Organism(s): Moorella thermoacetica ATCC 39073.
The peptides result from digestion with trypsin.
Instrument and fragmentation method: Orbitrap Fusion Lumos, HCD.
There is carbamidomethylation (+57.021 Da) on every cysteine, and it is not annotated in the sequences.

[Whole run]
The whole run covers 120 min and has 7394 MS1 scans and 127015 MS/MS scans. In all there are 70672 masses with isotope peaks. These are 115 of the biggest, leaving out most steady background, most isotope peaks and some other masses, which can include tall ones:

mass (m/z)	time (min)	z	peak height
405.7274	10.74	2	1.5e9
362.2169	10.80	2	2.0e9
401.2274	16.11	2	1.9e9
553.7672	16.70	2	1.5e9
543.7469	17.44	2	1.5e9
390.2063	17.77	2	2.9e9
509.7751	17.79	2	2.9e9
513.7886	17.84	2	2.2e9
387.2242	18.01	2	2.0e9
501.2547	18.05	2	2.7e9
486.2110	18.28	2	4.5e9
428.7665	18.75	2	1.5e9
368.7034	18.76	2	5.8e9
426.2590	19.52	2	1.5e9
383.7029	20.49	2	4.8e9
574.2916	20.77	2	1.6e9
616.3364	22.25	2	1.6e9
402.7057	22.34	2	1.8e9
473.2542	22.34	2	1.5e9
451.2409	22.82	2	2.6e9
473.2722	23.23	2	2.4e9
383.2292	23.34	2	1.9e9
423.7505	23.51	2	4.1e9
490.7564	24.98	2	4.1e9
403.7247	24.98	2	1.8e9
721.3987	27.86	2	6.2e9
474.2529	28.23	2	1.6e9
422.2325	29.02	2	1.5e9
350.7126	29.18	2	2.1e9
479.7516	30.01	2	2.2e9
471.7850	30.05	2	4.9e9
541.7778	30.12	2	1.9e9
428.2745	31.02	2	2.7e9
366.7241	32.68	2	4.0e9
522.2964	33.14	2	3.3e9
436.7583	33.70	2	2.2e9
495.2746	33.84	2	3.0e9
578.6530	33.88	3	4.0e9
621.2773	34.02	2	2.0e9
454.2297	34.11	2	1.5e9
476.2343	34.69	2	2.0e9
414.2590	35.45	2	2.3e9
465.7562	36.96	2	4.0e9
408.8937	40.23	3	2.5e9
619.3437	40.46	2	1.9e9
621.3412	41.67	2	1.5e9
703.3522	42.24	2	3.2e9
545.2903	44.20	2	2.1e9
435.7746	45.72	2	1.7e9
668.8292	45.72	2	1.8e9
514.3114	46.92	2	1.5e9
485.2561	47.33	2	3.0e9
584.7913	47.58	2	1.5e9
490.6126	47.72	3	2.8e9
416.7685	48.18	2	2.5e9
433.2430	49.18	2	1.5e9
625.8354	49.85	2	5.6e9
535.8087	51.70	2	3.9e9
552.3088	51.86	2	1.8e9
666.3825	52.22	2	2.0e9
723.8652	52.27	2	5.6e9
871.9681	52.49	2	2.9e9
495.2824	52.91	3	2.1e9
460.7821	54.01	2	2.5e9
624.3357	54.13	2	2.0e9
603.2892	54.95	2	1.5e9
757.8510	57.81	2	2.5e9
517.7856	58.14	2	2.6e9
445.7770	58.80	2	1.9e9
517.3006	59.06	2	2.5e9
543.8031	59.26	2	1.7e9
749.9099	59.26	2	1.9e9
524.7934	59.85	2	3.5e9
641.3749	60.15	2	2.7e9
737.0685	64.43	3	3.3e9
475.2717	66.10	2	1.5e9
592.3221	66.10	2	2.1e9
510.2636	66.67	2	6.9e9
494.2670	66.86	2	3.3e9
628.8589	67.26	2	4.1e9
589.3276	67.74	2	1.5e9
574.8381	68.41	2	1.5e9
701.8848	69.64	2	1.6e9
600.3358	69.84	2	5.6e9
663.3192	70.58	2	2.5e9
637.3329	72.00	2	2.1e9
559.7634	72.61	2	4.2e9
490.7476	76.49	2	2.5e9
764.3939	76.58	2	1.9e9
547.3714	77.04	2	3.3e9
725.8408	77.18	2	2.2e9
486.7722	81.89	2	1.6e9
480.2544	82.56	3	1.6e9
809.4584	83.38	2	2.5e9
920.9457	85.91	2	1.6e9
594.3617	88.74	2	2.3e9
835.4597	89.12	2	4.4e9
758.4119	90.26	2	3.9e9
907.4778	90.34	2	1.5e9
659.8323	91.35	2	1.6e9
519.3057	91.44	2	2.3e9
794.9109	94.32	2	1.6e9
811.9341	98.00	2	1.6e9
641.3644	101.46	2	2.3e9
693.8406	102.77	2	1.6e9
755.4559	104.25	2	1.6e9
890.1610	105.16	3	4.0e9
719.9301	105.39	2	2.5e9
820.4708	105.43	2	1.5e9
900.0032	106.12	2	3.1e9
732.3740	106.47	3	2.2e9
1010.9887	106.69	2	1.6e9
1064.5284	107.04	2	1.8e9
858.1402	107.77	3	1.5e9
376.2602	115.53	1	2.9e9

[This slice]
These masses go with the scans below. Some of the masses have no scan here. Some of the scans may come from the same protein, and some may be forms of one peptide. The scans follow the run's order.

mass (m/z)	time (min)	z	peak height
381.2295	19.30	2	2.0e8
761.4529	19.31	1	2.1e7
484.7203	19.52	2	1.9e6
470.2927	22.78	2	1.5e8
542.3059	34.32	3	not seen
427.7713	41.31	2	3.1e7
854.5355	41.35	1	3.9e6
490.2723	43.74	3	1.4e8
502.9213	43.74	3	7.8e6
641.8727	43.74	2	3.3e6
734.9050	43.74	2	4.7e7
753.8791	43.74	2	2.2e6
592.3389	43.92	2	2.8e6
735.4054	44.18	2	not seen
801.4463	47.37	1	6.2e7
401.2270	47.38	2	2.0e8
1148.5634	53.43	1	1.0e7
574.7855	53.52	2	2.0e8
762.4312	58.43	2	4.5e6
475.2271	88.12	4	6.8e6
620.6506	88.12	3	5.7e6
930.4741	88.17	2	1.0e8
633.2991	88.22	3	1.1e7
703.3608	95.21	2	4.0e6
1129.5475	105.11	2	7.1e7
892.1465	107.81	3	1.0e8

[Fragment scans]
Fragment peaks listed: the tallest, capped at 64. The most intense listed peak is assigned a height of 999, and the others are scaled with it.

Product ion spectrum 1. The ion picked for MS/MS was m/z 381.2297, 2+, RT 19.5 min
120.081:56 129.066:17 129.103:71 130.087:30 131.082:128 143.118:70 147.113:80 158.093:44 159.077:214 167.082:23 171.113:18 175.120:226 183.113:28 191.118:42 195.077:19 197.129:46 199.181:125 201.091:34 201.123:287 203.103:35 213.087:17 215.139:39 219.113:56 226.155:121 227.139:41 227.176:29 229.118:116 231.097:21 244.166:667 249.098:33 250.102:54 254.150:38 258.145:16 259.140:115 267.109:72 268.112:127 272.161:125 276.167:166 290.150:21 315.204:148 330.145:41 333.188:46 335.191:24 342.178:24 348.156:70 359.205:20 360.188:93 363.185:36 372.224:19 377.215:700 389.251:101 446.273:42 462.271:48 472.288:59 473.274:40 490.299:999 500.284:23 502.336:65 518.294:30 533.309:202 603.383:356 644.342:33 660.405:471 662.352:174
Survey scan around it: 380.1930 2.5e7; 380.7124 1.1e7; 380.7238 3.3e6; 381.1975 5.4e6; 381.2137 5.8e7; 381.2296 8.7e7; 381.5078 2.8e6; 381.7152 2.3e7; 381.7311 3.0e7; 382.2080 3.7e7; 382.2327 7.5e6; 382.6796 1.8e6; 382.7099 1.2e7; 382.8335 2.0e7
Matched peaks: 131.082 a2; 143.118 GL-CO internal; 158.093 y1-NH3; 159.077 b2; 171.113 GL internal; 175.120 y1; 197.129 IT-H2O internal; 199.181 LI-CO internal; 203.103 TT internal; 215.139 IT internal; 227.176 LI internal; 244.166 a3; 254.150 b3-H2O; 259.140 y2-NH3; 272.161 b3; 276.167 y2; 359.205 y3-H2O; 360.188 y3-NH3; 372.224 precursor-H2O 2+; 377.215 y3; 472.288 y4-H2O; 473.274 y4-NH3; 490.299 y4; 603.383 y5; 660.405 y6
Proposed sequence: TGLITTR - very high, 99%
Protein: 5-oxoprolinase (ATP-hydrolyzing) (Moth_1967, Q2RH24)
Likely also present: VEAFAPK (2+), giving 147.113 y1; 229.118 b2; 315.204 y3; 462.271 y4; 533.309 y5; 662.352 y6

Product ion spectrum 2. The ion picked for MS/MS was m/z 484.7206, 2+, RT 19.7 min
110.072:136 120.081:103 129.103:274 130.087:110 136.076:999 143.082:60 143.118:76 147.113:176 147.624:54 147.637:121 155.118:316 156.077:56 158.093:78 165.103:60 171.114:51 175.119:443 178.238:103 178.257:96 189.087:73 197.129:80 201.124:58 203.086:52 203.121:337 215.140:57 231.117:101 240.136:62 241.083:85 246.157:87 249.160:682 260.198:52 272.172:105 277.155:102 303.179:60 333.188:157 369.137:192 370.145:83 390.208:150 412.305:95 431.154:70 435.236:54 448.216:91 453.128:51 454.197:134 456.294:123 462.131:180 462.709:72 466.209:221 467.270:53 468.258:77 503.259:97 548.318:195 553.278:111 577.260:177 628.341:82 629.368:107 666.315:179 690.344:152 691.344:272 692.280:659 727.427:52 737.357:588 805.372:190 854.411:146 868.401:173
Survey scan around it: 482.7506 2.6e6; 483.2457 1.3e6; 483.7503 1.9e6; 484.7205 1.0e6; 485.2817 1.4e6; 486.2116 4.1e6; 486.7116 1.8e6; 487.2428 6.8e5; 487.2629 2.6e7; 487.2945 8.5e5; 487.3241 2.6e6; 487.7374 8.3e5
Matched peaks: 136.076 immonium Y; 158.093 y1-NH3; 175.119 y1; 249.160 a2; 277.155 b2; 333.188 y3; 448.216 y4; 577.260 y5; 692.280 y6; 805.372 y7
Proposed sequence: YLDEDTGR - very high, 99%
Protein: 5-oxoprolinase (ATP-hydrolyzing) (Moth_1967, Q2RH24)

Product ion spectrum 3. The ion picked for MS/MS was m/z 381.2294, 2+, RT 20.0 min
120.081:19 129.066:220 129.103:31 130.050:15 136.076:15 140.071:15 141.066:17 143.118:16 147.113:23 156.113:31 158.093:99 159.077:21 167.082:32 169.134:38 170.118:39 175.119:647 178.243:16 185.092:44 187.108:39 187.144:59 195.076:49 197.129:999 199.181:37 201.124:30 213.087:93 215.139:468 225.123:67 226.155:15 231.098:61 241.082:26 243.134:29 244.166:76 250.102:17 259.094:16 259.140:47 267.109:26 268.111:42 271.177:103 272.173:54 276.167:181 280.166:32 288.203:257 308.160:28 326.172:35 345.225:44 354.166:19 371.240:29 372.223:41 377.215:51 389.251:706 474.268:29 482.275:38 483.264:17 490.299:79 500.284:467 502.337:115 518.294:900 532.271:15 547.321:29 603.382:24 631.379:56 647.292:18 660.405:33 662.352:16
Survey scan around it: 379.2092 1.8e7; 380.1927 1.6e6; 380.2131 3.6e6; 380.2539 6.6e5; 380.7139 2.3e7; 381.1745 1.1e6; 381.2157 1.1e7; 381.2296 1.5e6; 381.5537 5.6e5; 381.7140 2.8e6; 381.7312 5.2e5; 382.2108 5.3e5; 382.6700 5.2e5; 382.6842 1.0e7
The same precursor as scan 1 and at about the same time. The peaks in common include scan 1's b2, y1, y2, y3, y4, y5 and y6.
Matched peaks: 141.066 b2-H2O; 158.093 y1-NH3; 159.077 b2; 175.119 y1; 244.166 a3; 259.140 y2-NH3; 276.167 y2; 372.223 precursor-H2O 2+; 377.215 y3; 490.299 y4; 603.382 y5; 660.405 y6
Proposed sequence: TGLITTR - very high, 99%
Protein: 5-oxoprolinase (ATP-hydrolyzing) (Moth_1967, Q2RH24)

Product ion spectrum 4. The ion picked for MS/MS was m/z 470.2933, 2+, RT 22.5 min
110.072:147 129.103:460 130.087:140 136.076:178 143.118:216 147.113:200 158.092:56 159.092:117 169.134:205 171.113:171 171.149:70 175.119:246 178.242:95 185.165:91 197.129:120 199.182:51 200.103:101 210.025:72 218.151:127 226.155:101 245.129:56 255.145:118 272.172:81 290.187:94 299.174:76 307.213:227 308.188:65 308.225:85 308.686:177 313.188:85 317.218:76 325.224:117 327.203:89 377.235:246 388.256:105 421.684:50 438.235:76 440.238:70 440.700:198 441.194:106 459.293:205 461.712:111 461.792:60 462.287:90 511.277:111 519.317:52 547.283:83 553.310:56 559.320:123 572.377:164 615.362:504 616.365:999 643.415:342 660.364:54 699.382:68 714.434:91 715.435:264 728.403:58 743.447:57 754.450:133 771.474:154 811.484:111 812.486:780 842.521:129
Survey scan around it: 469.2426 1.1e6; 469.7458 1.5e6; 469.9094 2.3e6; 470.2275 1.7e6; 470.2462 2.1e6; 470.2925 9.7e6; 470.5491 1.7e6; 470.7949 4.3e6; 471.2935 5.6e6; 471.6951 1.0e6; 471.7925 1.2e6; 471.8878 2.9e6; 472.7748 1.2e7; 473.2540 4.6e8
Matched peaks: 158.092 y1-NH3; 175.119 y1; 226.155 b2; 255.145 y2-NH3; 272.172 y2; 307.213 b3-H2O; 308.188 y5 2+; 325.224 b3; 615.362 y5; 714.434 y6; 811.484 y7
Proposed sequence: KPVPFVPR - very high, 99%
Protein: 5-oxoprolinase (ATP-hydrolyzing) (Moth_1967, Q2RH24)

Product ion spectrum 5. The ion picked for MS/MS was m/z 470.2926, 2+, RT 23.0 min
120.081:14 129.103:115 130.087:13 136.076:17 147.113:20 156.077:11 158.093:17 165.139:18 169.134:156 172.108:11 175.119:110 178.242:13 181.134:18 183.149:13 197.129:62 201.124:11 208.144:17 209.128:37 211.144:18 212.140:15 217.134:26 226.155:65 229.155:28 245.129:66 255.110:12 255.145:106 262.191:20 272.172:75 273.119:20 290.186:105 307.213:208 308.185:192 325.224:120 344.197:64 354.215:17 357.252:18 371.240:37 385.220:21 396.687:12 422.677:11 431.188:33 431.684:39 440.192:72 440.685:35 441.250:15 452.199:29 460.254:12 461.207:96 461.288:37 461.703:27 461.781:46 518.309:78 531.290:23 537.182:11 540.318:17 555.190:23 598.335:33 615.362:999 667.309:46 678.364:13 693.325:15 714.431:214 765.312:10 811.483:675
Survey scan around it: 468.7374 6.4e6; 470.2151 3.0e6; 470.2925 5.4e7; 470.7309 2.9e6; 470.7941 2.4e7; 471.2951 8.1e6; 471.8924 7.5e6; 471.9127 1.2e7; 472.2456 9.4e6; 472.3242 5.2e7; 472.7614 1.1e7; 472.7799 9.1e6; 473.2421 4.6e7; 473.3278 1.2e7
The same precursor as scan 4. Recurring here: that scan's b2, b3, y1, y2, y5, y5 2+, y6 and y7.
Matched peaks: 120.081 immonium F; 158.093 y1-NH3; 169.134 PV-CO internal; 175.119 y1; 197.129 PV internal; 208.144 b2-H2O; 209.128 b2-NH3; 217.134 PF-CO internal; 226.155 b2; 245.129 PF internal; 255.145 y2-NH3; 272.172 y2; 307.213 b3-H2O; 308.185 y5 2+; 325.224 b3; 344.197 VPF internal; 354.215 y3-NH3; 371.240 y3; 441.250 PVPF internal; 461.288 precursor-H2O 2+; 461.781 precursor-NH3 2+; 518.309 y4; 540.318 PVPFV internal; 598.335 y5-NH3; 615.362 y5; 714.431 y6; 811.483 y7
Proposed sequence: KPVPFVPR - very high, 99%
Protein: 5-oxoprolinase (ATP-hydrolyzing) (Moth_1967, Q2RH24)

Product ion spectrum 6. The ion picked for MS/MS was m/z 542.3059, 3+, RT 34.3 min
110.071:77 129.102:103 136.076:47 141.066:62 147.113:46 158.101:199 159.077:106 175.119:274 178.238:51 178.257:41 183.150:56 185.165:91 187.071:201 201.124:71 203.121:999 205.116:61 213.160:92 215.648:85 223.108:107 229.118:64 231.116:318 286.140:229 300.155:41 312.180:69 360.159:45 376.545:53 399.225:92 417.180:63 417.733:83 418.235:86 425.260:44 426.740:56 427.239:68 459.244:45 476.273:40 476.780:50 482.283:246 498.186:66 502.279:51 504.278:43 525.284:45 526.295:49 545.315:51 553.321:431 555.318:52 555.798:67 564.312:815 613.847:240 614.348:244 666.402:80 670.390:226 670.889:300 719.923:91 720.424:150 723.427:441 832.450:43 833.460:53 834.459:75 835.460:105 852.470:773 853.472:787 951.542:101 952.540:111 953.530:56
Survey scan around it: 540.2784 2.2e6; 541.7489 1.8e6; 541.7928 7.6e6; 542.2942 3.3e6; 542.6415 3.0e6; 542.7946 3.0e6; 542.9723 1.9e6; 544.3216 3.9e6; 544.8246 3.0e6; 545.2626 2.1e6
Matched peaks: 159.077 a2; 175.119 y1; 187.071 b2; 215.648 y3 2+; 286.140 b3; 399.225 b4; 459.244 y7 2+; 545.315 y4; 555.798 y9-NH3 2+; 564.312 y9 2+; 613.847 y10 2+; 614.348 y10 2+ M+1; 670.390 y11 2+; 670.889 y11 2+ M+1; 719.923 y12 2+; 720.424 y12 2+ M+1
Proposed sequence: GEVLVPLKEDDVRR - very high, 99%
Protein: 5-oxoprolinase (ATP-hydrolyzing) (Moth_1967, Q2RH24)

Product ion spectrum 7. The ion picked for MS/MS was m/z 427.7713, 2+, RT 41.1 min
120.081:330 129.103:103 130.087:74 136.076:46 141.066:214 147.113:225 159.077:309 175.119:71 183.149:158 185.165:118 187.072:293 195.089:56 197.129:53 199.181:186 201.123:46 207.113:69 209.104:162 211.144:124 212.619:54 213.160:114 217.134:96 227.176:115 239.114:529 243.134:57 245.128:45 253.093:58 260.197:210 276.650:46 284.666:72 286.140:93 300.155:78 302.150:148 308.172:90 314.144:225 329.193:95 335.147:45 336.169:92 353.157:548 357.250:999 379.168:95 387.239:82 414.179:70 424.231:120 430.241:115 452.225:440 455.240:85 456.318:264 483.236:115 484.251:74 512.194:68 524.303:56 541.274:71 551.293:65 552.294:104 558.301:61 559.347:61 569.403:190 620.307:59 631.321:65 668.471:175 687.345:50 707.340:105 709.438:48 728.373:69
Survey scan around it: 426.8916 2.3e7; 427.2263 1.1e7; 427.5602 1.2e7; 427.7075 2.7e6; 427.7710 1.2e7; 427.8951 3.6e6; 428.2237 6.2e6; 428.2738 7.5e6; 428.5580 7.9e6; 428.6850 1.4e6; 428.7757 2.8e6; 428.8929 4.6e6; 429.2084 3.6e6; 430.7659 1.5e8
Matched peaks: 129.103 y1-H2O; 130.087 y1-NH3; 147.113 y1; 159.077 a2; 187.072 b2; 260.197 y2; 286.140 b3; 357.250 y3; 456.318 y4; 569.403 y5; 668.471 y6
Proposed sequence: GEVLVPLK - very high, 99%
Protein: 5-oxoprolinase (ATP-hydrolyzing) (Moth_1967, Q2RH24)

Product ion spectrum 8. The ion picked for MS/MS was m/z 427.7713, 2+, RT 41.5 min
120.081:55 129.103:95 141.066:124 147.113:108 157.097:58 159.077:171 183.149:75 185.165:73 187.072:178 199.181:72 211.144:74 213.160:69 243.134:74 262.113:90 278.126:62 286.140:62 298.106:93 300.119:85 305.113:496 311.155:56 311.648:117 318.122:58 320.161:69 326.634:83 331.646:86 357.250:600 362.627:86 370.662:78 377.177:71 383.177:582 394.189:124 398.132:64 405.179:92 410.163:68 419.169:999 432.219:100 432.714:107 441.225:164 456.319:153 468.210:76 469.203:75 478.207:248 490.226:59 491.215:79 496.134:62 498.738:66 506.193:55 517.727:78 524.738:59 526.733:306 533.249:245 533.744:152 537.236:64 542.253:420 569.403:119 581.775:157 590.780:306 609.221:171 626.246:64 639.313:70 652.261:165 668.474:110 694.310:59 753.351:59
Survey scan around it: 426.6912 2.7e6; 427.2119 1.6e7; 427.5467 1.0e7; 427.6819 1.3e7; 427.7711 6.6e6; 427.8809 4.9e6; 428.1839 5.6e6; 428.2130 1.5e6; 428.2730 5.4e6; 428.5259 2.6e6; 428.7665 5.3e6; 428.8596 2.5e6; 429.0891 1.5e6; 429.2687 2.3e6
Same precursor as scan 7 and at about the same time. The peaks in common include scan 7's b2, b3, y1, y3, y4, y5 and y6.
Matched peaks: 129.103 y1-H2O; 147.113 y1; 159.077 a2; 187.072 b2; 286.140 b3; 357.250 y3; 456.319 y4; 569.403 y5; 668.474 y6
Proposed sequence: GEVLVPLK - very high, 99%
Protein: 5-oxoprolinase (ATP-hydrolyzing) (Moth_1967, Q2RH24)

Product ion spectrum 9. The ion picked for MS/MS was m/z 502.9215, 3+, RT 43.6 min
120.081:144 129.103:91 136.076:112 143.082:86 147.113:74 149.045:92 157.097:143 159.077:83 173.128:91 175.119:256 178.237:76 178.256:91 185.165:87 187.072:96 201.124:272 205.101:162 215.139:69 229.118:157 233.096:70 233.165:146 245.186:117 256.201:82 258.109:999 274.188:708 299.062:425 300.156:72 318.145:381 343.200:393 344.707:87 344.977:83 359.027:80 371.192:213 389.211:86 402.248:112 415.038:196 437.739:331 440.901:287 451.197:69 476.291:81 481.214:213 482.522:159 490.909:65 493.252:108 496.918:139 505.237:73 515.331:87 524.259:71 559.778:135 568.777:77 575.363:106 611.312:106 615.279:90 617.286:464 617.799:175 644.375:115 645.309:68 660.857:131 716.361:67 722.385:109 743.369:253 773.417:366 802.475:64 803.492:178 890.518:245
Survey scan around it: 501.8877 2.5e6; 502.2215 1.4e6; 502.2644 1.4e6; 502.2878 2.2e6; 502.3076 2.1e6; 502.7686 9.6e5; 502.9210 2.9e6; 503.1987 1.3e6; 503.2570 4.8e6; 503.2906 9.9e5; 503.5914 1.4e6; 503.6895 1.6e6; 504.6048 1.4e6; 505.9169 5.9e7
Compared with scan 6, the neutral mass is about 118.15 Da lighter. The peaks in common include scan 6's b2 and y1. Shifted by that mass, divided by the ion's charge: that scan's y9 2+ to 505.237 (y8 2+ here), y11 2+ to 611.312 (y10 2+ here).
Matched peaks: 159.077 a2; 175.119 y1; 187.072 b2; 274.188 y2; 389.211 y3; 440.901 y11 3+; 493.252 b9-H2O 2+; 496.918 precursor-H2O 3+; 505.237 y8 2+; 559.778 b10 2+; 611.312 y10 2+; 617.286 b11 2+; 716.361 y12-H2O 2+
Proposed sequence: GEVLVPLKEDDVR + a calcium ion in place of two protons (+37.947 Da) (site open) - high, 90%
Protein: 5-oxoprolinase (ATP-hydrolyzing) (Moth_1967, Q2RH24)

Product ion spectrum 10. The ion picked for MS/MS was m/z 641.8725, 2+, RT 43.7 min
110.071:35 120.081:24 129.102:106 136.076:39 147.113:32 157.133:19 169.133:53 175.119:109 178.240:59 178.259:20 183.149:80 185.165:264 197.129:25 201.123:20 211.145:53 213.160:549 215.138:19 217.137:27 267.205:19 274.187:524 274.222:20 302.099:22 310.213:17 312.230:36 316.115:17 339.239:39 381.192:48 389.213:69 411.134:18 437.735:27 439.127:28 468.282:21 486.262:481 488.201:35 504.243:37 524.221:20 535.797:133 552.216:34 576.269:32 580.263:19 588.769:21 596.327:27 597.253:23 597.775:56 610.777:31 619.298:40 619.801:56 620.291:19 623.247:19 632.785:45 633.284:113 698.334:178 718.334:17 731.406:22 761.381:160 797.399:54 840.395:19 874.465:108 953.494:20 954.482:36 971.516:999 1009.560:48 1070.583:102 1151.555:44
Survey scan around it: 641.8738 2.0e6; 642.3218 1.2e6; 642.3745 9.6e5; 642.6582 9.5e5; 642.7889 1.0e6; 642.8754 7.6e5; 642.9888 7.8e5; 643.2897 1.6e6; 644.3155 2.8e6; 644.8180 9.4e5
Against scan 9, this peptide measures about 224.01 Da lighter. The two peak together, so the shorter may have broken off the longer in the ion source. Shared peaks include scan 9's y1, y2 and y3.
Matched peaks: 169.133 VP-CO internal; 175.119 y1; 183.149 PL-CO internal; 185.165 a2; 197.129 VP internal; 211.145 PL internal; 213.160 b2; 274.187 y2; 310.213 LVP internal; 312.230 b3; 339.239 PLK internal; 381.192 y6 2+; 389.213 y3; 437.735 y7 2+; 468.282 PLKE internal; 486.262 y8 2+; 488.201 KEDD internal; 504.243 y4; 535.797 y9 2+; 633.284 y5; 698.334 PLKEDD internal; 761.381 y6; 874.465 y7; 954.482 y8-NH3; 971.516 y8; 1009.560 b9; 1070.583 y9
Proposed sequence: VLVPLKEDDVR - very high, 99%
Protein: 5-oxoprolinase (ATP-hydrolyzing) (Moth_1967, Q2RH24)

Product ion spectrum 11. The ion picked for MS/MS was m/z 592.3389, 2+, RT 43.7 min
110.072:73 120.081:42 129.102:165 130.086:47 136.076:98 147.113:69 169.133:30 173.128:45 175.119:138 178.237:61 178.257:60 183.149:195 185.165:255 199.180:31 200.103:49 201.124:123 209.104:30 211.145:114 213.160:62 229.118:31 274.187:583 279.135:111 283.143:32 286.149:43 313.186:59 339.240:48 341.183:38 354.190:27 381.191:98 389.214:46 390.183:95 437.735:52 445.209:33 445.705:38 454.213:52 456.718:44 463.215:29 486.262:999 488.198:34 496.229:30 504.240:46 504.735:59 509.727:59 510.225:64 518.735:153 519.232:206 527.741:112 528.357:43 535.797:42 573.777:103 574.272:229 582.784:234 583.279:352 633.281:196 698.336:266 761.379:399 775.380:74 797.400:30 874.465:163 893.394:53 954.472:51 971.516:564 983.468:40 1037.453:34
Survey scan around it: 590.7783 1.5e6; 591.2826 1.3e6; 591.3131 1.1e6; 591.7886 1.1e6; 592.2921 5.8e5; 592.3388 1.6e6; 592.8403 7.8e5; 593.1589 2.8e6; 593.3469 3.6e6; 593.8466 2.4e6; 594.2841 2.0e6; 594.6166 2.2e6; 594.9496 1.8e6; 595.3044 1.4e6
Against scan 10, this peptide measures about 99.07 Da lighter. Shared peaks include that scan's y5, y6, y6 2+, y7, y7 2+, y8, y8 2+ and y9 2+. Shifted by that mass: scan 10's b3 to 213.160 (b2 here).
Matched peaks: 175.119 y1; 183.149 PL-CO internal; 185.165 a2; 211.145 PL internal; 213.160 b2; 274.187 y2; 339.240 PLK internal; 381.191 y6 2+; 389.214 y3; 437.735 y7 2+; 486.262 y8 2+; 488.198 KEDD internal; 504.240 y4; 535.797 y9 2+; 633.281 y5; 698.336 PLKEDD internal; 761.379 y6; 874.465 y7; 971.516 y8
Proposed sequence: LVPLKEDDVR - very high, 99%
Protein: 5-oxoprolinase (ATP-hydrolyzing) (Moth_1967, Q2RH24)

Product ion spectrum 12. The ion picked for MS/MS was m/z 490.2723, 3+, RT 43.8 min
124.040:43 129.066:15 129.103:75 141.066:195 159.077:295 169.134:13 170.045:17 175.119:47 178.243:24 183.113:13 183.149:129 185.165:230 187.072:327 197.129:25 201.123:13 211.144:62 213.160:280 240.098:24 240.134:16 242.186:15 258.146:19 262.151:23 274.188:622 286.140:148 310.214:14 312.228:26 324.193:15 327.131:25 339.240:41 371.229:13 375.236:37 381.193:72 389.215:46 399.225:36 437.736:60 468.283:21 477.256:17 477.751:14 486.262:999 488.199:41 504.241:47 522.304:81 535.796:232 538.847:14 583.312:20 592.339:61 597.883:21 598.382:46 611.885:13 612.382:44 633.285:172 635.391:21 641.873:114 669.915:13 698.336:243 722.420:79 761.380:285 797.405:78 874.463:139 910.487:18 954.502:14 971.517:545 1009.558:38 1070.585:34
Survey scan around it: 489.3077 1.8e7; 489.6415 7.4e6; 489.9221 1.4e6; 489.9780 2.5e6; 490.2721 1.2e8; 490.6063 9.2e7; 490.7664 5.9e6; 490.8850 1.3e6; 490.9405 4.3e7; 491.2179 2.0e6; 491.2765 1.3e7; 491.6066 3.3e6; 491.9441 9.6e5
Against scan 9, the neutral mass is about 37.95 Da lighter. Recurring here: that scan's b2, y1, y2 and y3. Shifted by that mass, divided by the ion's charge: scan 9's y8 2+ to 486.262, y10 2+ to 592.339.
Matched peaks: 159.077 a2; 169.134 VP-CO internal; 175.119 y1; 183.149 PL-CO internal; 185.165 VL-CO internal; 187.072 b2; 197.129 VP internal; 211.144 PL internal; 213.160 VL internal; 242.186 LK internal; 258.146 a3; 274.188 y2; 286.140 b3; 310.214 LVP internal; 312.228 VLV internal; 339.240 PLK internal; 371.229 a4; 381.193 y6 2+; 389.215 y3; 399.225 b4; 437.736 y7 2+; 468.283 PLKE internal; 477.256 y8-H2O 2+; 477.751 y8-NH3 2+; 486.262 y8 2+; 488.199 KEDD internal; 504.241 y4; 535.796 y9 2+; 583.312 PLKED internal; 592.339 y10 2+; 633.285 y5; 641.873 y11 2+; 698.336 PLKEDD internal; 761.380 y6; 874.463 y7; 971.517 y8; 1070.585 y9
Proposed sequence: GEVLVPLKEDDVR - very high, 99%
Protein: 5-oxoprolinase (ATP-hydrolyzing) (Moth_1967, Q2RH24)

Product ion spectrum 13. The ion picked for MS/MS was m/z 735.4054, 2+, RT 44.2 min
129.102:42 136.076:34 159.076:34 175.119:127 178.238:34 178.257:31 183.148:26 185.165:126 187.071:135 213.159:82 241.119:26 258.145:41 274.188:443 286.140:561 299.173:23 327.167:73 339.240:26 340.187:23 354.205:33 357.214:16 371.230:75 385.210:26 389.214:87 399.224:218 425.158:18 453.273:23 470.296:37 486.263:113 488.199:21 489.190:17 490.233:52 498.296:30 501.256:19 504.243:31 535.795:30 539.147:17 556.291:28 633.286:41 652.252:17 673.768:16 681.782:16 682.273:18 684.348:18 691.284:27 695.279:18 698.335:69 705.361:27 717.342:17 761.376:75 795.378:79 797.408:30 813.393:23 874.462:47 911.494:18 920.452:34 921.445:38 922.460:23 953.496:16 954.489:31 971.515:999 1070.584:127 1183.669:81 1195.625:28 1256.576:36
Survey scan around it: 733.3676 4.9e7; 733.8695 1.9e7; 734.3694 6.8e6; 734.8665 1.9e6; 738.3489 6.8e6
Matched peaks: 159.076 a2; 175.119 y1; 185.165 VL-CO internal; 187.071 b2; 213.159 VL internal; 258.145 a3; 274.188 y2; 286.140 b3; 339.240 PLK internal; 371.230 a4; 389.214 y3; 399.224 b4; 470.296 a5; 486.263 y8 2+; 488.199 KEDD internal; 498.296 b5; 504.243 y4; 535.795 y9 2+; 633.286 y5; 698.335 PLKEDD internal; 761.376 y6; 874.462 y7; 954.489 y8-NH3; 971.515 y8; 1070.584 y9; 1183.669 y10; 1195.625 b11
Proposed sequence: GEVLVPLKEDDVR at M+1 - very high, 99%
Protein: 5-oxoprolinase (ATP-hydrolyzing) (Moth_1967, Q2RH24)

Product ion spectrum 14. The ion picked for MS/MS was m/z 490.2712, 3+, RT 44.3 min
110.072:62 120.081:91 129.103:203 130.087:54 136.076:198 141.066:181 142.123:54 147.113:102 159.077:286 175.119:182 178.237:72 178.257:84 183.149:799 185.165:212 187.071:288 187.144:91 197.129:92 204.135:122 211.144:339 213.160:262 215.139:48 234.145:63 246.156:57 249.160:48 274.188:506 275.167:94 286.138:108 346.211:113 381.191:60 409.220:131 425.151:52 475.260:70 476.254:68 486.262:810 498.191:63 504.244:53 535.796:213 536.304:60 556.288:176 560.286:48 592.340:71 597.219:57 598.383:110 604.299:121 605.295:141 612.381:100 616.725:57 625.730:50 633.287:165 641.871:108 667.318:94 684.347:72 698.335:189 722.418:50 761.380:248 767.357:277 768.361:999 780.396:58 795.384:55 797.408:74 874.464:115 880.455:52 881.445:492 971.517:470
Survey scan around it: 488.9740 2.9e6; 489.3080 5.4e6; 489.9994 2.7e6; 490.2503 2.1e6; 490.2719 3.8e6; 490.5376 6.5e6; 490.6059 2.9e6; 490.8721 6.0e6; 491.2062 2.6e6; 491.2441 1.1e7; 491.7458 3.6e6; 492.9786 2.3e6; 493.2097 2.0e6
The same precursor as scan 12 and at about the same time. Shared peaks include scan 12's y6, y6 2+, y7, y8, y8 2+, y9 2+, y10 2+ and y11 2+.
Matched peaks: 159.077 a2; 175.119 y1; 187.071 b2; 274.188 y2; 286.138 b3; 381.191 y6 2+; 486.262 y8 2+; 504.244 y4; 535.796 y9 2+; 592.340 y10 2+; 633.287 y5; 641.871 y11 2+; 698.335 PLKEDD internal; 761.380 y6; 874.464 y7; 971.517 y8
Proposed sequence: GEVLVPLKEDDVR - very high, 99%
Protein: 5-oxoprolinase (ATP-hydrolyzing) (Moth_1967, Q2RH24)

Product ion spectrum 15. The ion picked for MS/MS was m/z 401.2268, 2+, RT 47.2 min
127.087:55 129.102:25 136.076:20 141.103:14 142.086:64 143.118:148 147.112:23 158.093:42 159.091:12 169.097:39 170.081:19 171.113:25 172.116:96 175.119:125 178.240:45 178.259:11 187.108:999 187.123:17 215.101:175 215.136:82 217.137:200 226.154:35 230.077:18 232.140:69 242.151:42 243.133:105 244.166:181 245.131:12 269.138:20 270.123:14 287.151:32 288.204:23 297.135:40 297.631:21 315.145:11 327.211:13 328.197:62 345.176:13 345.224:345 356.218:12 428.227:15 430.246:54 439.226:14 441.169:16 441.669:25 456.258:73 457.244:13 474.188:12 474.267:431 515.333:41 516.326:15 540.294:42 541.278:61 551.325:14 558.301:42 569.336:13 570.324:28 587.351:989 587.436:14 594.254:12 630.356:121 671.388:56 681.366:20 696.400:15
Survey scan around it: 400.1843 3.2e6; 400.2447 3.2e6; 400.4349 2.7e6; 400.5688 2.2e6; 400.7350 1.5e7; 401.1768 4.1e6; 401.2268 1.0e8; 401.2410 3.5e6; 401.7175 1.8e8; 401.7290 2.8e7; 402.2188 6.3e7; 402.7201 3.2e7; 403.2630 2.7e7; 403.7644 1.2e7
Matched peaks: 143.118 LG-CO internal; 158.093 y1-NH3; 171.113 LG internal; 175.119 y1; 187.108 a2; 215.101 b2; 232.140 y2; 243.133 LE internal; 327.211 y3-H2O; 328.197 y3-NH3; 345.224 y3; 356.218 LEL internal; 456.258 y4-H2O; 457.244 y4-NH3; 474.267 y4; 569.336 y5-H2O; 587.351 y5
Proposed sequence: DVLELGR - very high, 99%
Protein: 5-oxoprolinase (ATP-hydrolyzing) (Moth_1967, Q2RH24)

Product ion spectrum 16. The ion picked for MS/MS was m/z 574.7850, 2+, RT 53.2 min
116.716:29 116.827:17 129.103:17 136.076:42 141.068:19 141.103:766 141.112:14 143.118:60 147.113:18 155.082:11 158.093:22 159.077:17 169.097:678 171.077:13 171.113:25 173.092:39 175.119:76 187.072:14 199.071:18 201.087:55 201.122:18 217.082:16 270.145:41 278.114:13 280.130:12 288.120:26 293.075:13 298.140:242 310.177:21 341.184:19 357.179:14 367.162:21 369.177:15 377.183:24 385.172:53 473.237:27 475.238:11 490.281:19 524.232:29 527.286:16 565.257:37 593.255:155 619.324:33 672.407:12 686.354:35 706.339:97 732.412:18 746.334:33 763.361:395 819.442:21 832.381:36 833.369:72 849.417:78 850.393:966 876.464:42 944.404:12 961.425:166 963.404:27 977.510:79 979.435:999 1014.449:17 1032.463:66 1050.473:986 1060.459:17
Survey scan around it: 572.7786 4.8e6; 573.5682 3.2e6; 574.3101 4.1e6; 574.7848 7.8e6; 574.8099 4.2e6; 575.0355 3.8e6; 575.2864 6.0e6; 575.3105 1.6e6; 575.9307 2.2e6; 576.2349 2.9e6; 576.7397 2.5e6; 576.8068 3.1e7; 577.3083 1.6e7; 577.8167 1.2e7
Matched peaks: 129.103 y1-H2O; 136.076 immonium Y; 147.113 y1; 159.077 a2; 187.072 b2; 310.177 y2; 473.237 y3; 686.354 y5; 849.417 y6
Proposed sequence: ADIYNVYYK - high, 90%
Protein: 5-oxoprolinase (ATP-hydrolyzing) (Moth_1967, Q2RH24)

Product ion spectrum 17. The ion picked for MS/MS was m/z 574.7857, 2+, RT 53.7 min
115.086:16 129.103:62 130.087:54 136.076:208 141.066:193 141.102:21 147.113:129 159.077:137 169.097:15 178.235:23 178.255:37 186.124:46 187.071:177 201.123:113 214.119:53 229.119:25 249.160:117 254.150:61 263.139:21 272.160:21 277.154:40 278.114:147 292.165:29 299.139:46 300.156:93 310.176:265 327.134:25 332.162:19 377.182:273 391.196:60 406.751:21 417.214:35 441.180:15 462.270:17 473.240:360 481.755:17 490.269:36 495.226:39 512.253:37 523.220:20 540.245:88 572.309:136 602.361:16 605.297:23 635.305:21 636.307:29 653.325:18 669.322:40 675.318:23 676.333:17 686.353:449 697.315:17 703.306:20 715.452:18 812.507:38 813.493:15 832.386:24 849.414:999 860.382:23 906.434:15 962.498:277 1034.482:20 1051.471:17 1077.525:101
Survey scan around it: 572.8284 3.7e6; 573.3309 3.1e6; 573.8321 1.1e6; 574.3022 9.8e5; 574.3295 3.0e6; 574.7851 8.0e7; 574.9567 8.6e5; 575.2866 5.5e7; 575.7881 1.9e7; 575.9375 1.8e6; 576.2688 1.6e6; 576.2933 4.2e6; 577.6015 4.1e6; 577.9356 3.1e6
Same precursor as scan 16. The peaks in common include that scan's b2, y1, y2, y3, y5 and y6.
Matched peaks: 129.103 y1-H2O; 130.087 y1-NH3; 136.076 immonium Y; 147.113 y1; 159.077 a2; 186.124 NV-CO internal; 187.071 b2; 201.123 DI-CO internal; 214.119 NV internal; 229.119 DI internal; 249.160 IY-CO internal; 263.139 VY internal; 272.160 a3; 277.154 IY internal; 278.114 YN internal; 292.165 y2-H2O; 299.139 YY-CO internal; 300.156 b3; 310.176 y2; 327.134 YY internal; 377.182 YNV internal; 391.196 IYN internal; 473.240 y3; 481.755 y7 2+; 490.269 IYNV internal; 540.245 YNVY internal; 572.309 y4; 669.322 y5-NH3; 676.333 b6; 686.353 y5; 832.386 y6-NH3; 849.414 y6; 962.498 y7; 1077.525 y8
Proposed sequence: ADIYNVYYK - very high, 99%
Protein: 5-oxoprolinase (ATP-hydrolyzing) (Moth_1967, Q2RH24)

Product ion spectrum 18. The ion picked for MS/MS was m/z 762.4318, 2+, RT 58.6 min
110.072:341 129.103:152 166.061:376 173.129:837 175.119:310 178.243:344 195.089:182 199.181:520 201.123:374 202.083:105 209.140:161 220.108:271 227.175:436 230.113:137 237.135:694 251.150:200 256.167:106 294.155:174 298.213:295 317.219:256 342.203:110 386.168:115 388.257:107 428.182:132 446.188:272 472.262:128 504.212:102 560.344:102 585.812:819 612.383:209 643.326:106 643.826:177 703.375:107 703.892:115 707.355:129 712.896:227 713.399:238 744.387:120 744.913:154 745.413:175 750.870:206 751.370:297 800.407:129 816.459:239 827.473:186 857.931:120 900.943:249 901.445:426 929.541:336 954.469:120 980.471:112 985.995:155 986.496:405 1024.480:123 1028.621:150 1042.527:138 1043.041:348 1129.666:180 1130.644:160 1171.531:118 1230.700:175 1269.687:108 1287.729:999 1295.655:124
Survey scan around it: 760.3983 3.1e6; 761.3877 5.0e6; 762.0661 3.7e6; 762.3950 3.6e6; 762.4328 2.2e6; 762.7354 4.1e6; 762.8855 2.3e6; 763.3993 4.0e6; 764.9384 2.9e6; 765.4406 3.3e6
Matched peaks: 110.072 immonium H; 175.119 y1; 209.140 a2; 237.135 b2; 294.155 b3; 703.375 y6; 703.892 y13-H2O 2+; 712.896 y13 2+; 713.399 y13 2+ M+1; 816.459 y7; 929.541 y8; 1028.621 y9; 1129.666 y10; 1230.700 y11; 1287.729 y12
Proposed sequence: VHGTTVIINALTER - very high, 99%
Protein: 5-oxoprolinase (ATP-hydrolyzing) (Moth_1967, Q2RH24)

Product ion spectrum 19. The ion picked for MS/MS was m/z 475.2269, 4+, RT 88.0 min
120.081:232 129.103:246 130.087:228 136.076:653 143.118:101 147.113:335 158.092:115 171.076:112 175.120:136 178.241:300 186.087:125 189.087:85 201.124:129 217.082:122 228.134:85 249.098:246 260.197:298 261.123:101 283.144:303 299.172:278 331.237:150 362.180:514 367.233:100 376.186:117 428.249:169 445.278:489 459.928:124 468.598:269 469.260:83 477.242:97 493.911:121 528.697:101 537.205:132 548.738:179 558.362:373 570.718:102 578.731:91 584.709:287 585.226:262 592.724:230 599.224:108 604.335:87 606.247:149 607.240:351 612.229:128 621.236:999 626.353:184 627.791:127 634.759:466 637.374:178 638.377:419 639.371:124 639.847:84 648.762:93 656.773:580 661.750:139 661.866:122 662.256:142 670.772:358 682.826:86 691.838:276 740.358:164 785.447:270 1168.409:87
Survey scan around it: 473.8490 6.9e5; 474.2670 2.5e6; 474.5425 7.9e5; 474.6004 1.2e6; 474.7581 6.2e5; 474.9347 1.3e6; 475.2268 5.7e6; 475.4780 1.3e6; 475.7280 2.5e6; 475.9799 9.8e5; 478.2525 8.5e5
Matched peaks: 120.081 immonium F; 129.103 y1-H2O; 130.087 y1-NH3; 147.113 y1; 189.087 a2; 217.082 b2; 260.197 y2; 299.172 INA internal; 331.237 y3; 428.249 y4-NH3; 445.278 y4; 558.362 y5; 682.826 y12-H2O 2+; 691.838 y12 2+; 740.358 y13 2+
Proposed sequence: TDTTPPEFEQGVINAIK, carrying a calcium ion in place of two protons (+37.947 Da) at an undetermined site - high, 90%
Protein: 5-oxoprolinase (ATP-hydrolyzing) (Moth_1967, Q2RH24)

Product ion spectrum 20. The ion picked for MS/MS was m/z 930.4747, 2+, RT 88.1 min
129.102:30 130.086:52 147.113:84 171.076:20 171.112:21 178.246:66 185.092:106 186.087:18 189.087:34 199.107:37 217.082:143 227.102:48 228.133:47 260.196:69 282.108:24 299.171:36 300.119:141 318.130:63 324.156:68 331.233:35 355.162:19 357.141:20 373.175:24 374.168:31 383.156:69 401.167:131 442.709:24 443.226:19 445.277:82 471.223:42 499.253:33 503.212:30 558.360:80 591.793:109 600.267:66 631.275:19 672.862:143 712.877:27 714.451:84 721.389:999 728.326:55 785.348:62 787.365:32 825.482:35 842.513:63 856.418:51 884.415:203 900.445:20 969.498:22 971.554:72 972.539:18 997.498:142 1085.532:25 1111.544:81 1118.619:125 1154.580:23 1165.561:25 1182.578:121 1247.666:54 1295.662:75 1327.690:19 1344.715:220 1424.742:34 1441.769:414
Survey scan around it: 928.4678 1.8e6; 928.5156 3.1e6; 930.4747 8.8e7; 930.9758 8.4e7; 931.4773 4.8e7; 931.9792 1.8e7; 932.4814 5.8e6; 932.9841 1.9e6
Relative to scan 19, the neutral mass is about 37.94 Da lighter. The peaks in common include that scan's b2, y1, y2, y3, y4 and y5. Moved by the same mass, divided by the ion's charge: scan 19's y12 2+ to 672.862, y13 2+ to 721.389.
Matched peaks: 129.102 y1-H2O; 130.086 y1-NH3; 147.113 y1; 171.112 TP-CO internal; 186.087 QG internal; 189.087 a2; 199.107 TP internal; 217.082 b2; 227.102 PE internal; 228.133 IN internal; 260.196 y2; 299.171 INA internal; 300.119 b3-H2O; 318.130 b3; 324.156 PPE internal; 331.233 y3; 374.168 PEF internal; 401.167 b4-H2O; 445.277 y4; 471.223 PPEF internal; 503.212 PEFE internal; 558.360 y5; 600.267 PPEFE internal; 631.275 PEFEQ internal; 672.862 y12 2+; 712.877 y13-NH3 2+; 714.451 y7; 721.389 y13 2+; 728.326 PPEFEQ internal; 825.482 y8-NH3; 842.513 y8; 971.554 y9; 1118.619 y10; 1247.666 y11; 1327.690 y12-NH3; 1344.715 y12; 1424.742 y13-NH3; 1441.769 y13
Proposed sequence: TDTTPPEFEQGVINAIK - very high, 99%
Protein: 5-oxoprolinase (ATP-hydrolyzing) (Moth_1967, Q2RH24)

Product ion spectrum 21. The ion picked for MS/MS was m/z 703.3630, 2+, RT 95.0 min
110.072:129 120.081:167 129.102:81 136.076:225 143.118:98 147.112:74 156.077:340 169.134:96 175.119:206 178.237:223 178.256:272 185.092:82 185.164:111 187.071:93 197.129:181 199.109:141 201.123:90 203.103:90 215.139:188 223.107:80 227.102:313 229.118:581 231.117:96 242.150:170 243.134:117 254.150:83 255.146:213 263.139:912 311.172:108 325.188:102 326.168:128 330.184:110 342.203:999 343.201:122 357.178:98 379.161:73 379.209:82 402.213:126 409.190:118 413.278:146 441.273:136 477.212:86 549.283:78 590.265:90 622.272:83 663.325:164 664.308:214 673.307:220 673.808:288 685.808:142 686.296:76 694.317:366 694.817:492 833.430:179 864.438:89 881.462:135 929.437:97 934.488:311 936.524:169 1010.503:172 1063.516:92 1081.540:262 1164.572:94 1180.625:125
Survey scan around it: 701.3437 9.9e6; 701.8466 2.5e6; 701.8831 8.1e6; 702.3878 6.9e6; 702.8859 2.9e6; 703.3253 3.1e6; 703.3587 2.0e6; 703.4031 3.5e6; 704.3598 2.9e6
Matched peaks: 110.072 immonium H; 120.081 immonium F; 156.077 y1; 242.150 b3; 255.146 y2; 325.188 b4-H2O; 343.201 b4; 402.213 y3; 549.283 y4; 663.325 y5; 833.430 y7; 934.488 y8; 1063.516 y9; 1164.572 y10
Proposed sequence: AGLTETGINFFVH - very high, 99%
Protein: 5-oxoprolinase (ATP-hydrolyzing) (Moth_1967, Q2RH24)

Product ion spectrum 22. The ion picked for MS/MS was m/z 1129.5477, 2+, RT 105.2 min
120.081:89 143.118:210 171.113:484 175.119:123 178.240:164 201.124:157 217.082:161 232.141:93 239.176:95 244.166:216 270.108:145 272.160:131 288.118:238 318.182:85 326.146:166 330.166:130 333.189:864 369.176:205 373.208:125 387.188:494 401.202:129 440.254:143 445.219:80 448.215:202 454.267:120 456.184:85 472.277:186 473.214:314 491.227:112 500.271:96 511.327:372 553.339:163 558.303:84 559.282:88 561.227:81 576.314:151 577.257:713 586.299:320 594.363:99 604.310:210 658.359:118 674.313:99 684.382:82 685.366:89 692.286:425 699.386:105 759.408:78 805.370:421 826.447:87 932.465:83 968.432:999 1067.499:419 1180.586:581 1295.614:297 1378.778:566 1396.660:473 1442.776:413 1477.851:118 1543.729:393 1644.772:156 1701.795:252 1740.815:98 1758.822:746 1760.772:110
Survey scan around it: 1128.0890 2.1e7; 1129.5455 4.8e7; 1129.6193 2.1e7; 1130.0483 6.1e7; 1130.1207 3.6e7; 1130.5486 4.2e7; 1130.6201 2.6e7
Relative to scan 2, this peptide measures about 1289.65 Da heavier. Recurring here: scan 2's y1, y3, y4, y5, y6 and y7.
Matched peaks: 120.081 immonium F; 143.118 a2; 171.113 b2; 175.119 y1; 217.082 TD internal; 232.141 y2; 244.166 a3; 270.108 ATD-H2O internal; 272.160 b3; 288.118 ATD internal; 330.166 TDI internal; 333.189 y3; 369.176 b4-H2O; 387.188 b4; 401.202 ATDI internal; 448.215 y4; 472.277 a5; 500.271 b5; 577.257 y5; 692.286 y6; 805.370 y7; 968.432 y8; 1067.499 y9; 1180.586 y10; 1295.614 y11; 1396.660 y12; 1543.729 y13; 1644.772 y14; 1701.795 y15; 1740.815 y16-H2O; 1758.822 y16
Proposed sequence: VATDIGGTFTDLVYLDEDTGR - very high, 99%
Protein: 5-oxoprolinase (ATP-hydrolyzing) (Moth_1967, Q2RH24)
Likely also present: LSAGAGFIVPITGAIMTM[Oxidation]PGLPK (2+), giving 201.124 b2; 511.327 y5; 604.310 b7; 658.359 y6; 759.408 y7; 1442.776 y14

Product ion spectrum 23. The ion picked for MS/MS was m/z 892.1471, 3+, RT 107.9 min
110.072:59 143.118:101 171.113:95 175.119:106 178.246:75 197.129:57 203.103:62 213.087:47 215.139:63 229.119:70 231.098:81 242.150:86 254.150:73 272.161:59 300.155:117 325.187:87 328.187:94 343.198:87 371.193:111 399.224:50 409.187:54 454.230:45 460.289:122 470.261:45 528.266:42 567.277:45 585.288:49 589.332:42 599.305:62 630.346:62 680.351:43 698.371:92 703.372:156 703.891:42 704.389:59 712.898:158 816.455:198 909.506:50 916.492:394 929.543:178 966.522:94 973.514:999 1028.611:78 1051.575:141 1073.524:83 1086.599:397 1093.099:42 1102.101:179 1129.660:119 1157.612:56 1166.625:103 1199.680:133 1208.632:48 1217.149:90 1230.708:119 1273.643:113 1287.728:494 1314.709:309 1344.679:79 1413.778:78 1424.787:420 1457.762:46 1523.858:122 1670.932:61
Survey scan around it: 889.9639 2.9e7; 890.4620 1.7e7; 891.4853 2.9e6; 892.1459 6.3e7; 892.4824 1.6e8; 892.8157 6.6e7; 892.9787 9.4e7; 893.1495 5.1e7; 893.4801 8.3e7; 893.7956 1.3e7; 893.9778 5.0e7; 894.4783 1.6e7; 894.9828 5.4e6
Compared with scan 18, this peptide measures about 1150.57 Da heavier. Recurring here: that scan's y6, y7, y8, y9, y10, y11, y12 and y13 2+.
Matched peaks: 110.072 immonium H; 175.119 y1; 197.129 LT-H2O internal; 203.103 TT internal; 213.087 TE-H2O internal; 215.139 LT internal; 231.098 TE internal; 242.150 b3; 254.150 GLT-H2O internal; 272.161 GLT internal; 325.187 b4-H2O; 343.198 b4; 409.187 NFF internal; 454.230 b5-H2O; 589.332 y5; 703.372 y6; 703.891 y13-H2O 2+; 704.389 y13-NH3 2+; 712.898 y13 2+; 816.455 y7; 909.506 y16 2+; 929.543 y8; 966.522 y17 2+; 1028.611 y9; 1051.575 y19 2+; 1093.099 y20-H2O 2+; 1102.101 y20 2+; 1129.660 y10; 1157.612 y21-H2O 2+; 1166.625 y21 2+; 1208.632 y22-NH3 2+; 1217.149 y22 2+; 1230.708 y11; 1287.728 y12; 1424.787 y13; 1523.858 y14; 1670.932 y15
Proposed sequence: AGLTETGINFFVHGTTVIINALTER - very high, 99%
Protein: 5-oxoprolinase (ATP-hydrolyzing) (Moth_1967, Q2RH24)
Likely also present: GLEAVDLLGPLMDAITR (2+), giving 171.113 b2; 300.155 b3; 371.193 b4; 460.289 y4; 470.261 b5; 585.288 b6; 698.371 b7; 916.492 y8; 973.514 y9; 1086.599 y10; 1199.680 y11; 1314.709 y12; 1413.778 y13

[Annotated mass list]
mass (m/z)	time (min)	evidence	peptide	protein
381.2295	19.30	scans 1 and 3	TGLITTR	5-oxoprolinase (ATP-hydrolyzing) (Q2RH24)
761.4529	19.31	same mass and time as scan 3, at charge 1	TGLITTR	5-oxoprolinase (ATP-hydrolyzing) (Q2RH24)
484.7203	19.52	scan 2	YLDEDTGR	5-oxoprolinase (ATP-hydrolyzing) (Q2RH24)
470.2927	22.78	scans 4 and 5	KPVPFVPR	5-oxoprolinase (ATP-hydrolyzing) (Q2RH24)
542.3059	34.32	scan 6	GEVLVPLKEDDVRR	5-oxoprolinase (ATP-hydrolyzing) (Q2RH24)
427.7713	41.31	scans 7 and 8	GEVLVPLK	5-oxoprolinase (ATP-hydrolyzing) (Q2RH24)
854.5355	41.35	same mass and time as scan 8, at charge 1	GEVLVPLK	5-oxoprolinase (ATP-hydrolyzing) (Q2RH24)
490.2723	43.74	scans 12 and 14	GEVLVPLKEDDVR	5-oxoprolinase (ATP-hydrolyzing) (Q2RH24)
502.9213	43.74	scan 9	GEVLVPLKEDDVR with a calcium ion in place of two protons (+37.947 Da); the site is not settled	5-oxoprolinase (ATP-hydrolyzing) (Q2RH24)
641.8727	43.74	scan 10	VLVPLKEDDVR	5-oxoprolinase (ATP-hydrolyzing) (Q2RH24)
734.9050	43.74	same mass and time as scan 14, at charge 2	GEVLVPLKEDDVR	5-oxoprolinase (ATP-hydrolyzing) (Q2RH24)
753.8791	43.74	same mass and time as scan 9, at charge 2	GEVLVPLKEDDVR with a calcium ion in place of two protons (+37.947 Da) (unlocalised)	5-oxoprolinase (ATP-hydrolyzing) (Q2RH24)
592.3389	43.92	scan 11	LVPLKEDDVR	5-oxoprolinase (ATP-hydrolyzing) (Q2RH24)
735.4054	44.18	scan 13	GEVLVPLKEDDVR at M+1	5-oxoprolinase (ATP-hydrolyzing) (Q2RH24)
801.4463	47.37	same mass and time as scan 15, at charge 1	DVLELGR	5-oxoprolinase (ATP-hydrolyzing) (Q2RH24)
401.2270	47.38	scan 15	DVLELGR	5-oxoprolinase (ATP-hydrolyzing) (Q2RH24)
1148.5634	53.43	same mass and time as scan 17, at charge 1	ADIYNVYYK	5-oxoprolinase (ATP-hydrolyzing) (Q2RH24)
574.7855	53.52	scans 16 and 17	ADIYNVYYK	5-oxoprolinase (ATP-hydrolyzing) (Q2RH24)
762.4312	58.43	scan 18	VHGTTVIINALTER	5-oxoprolinase (ATP-hydrolyzing) (Q2RH24)
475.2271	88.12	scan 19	TDTTPPEFEQGVINAIK + a calcium ion in place of two protons (+37.947 Da) (site open)	5-oxoprolinase (ATP-hydrolyzing) (Q2RH24)
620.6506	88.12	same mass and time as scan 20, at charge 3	TDTTPPEFEQGVINAIK	5-oxoprolinase (ATP-hydrolyzing) (Q2RH24)
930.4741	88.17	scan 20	TDTTPPEFEQGVINAIK	5-oxoprolinase (ATP-hydrolyzing) (Q2RH24)
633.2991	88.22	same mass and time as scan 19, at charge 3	TDTTPPEFEQGVINAIK + a calcium ion in place of two protons (+37.947 Da) (site open)	5-oxoprolinase (ATP-hydrolyzing) (Q2RH24)
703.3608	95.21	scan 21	AGLTETGINFFVH	5-oxoprolinase (ATP-hydrolyzing) (Q2RH24)
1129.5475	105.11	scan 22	VATDIGGTFTDLVYLDEDTGR	5-oxoprolinase (ATP-hydrolyzing) (Q2RH24)
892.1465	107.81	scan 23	AGLTETGINFFVHGTTVIINALTER	5-oxoprolinase (ATP-hydrolyzing) (Q2RH24)

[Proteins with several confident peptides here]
- Scans 1, 2, 3, 4, 5, 6, 7, 8, 9, 10, 11, 12, 13, 14, 15, 16, 17, 18, 19, 20, 21, 22 and 23: 15 peptides of 5-oxoprolinase (ATP-hydrolyzing) (Moth_1967, Q2RH24). These scans cover residues 3-23, 29-45, 47-71, 76-82, 86-92, 96-112 and 126-139 of its 683 residues.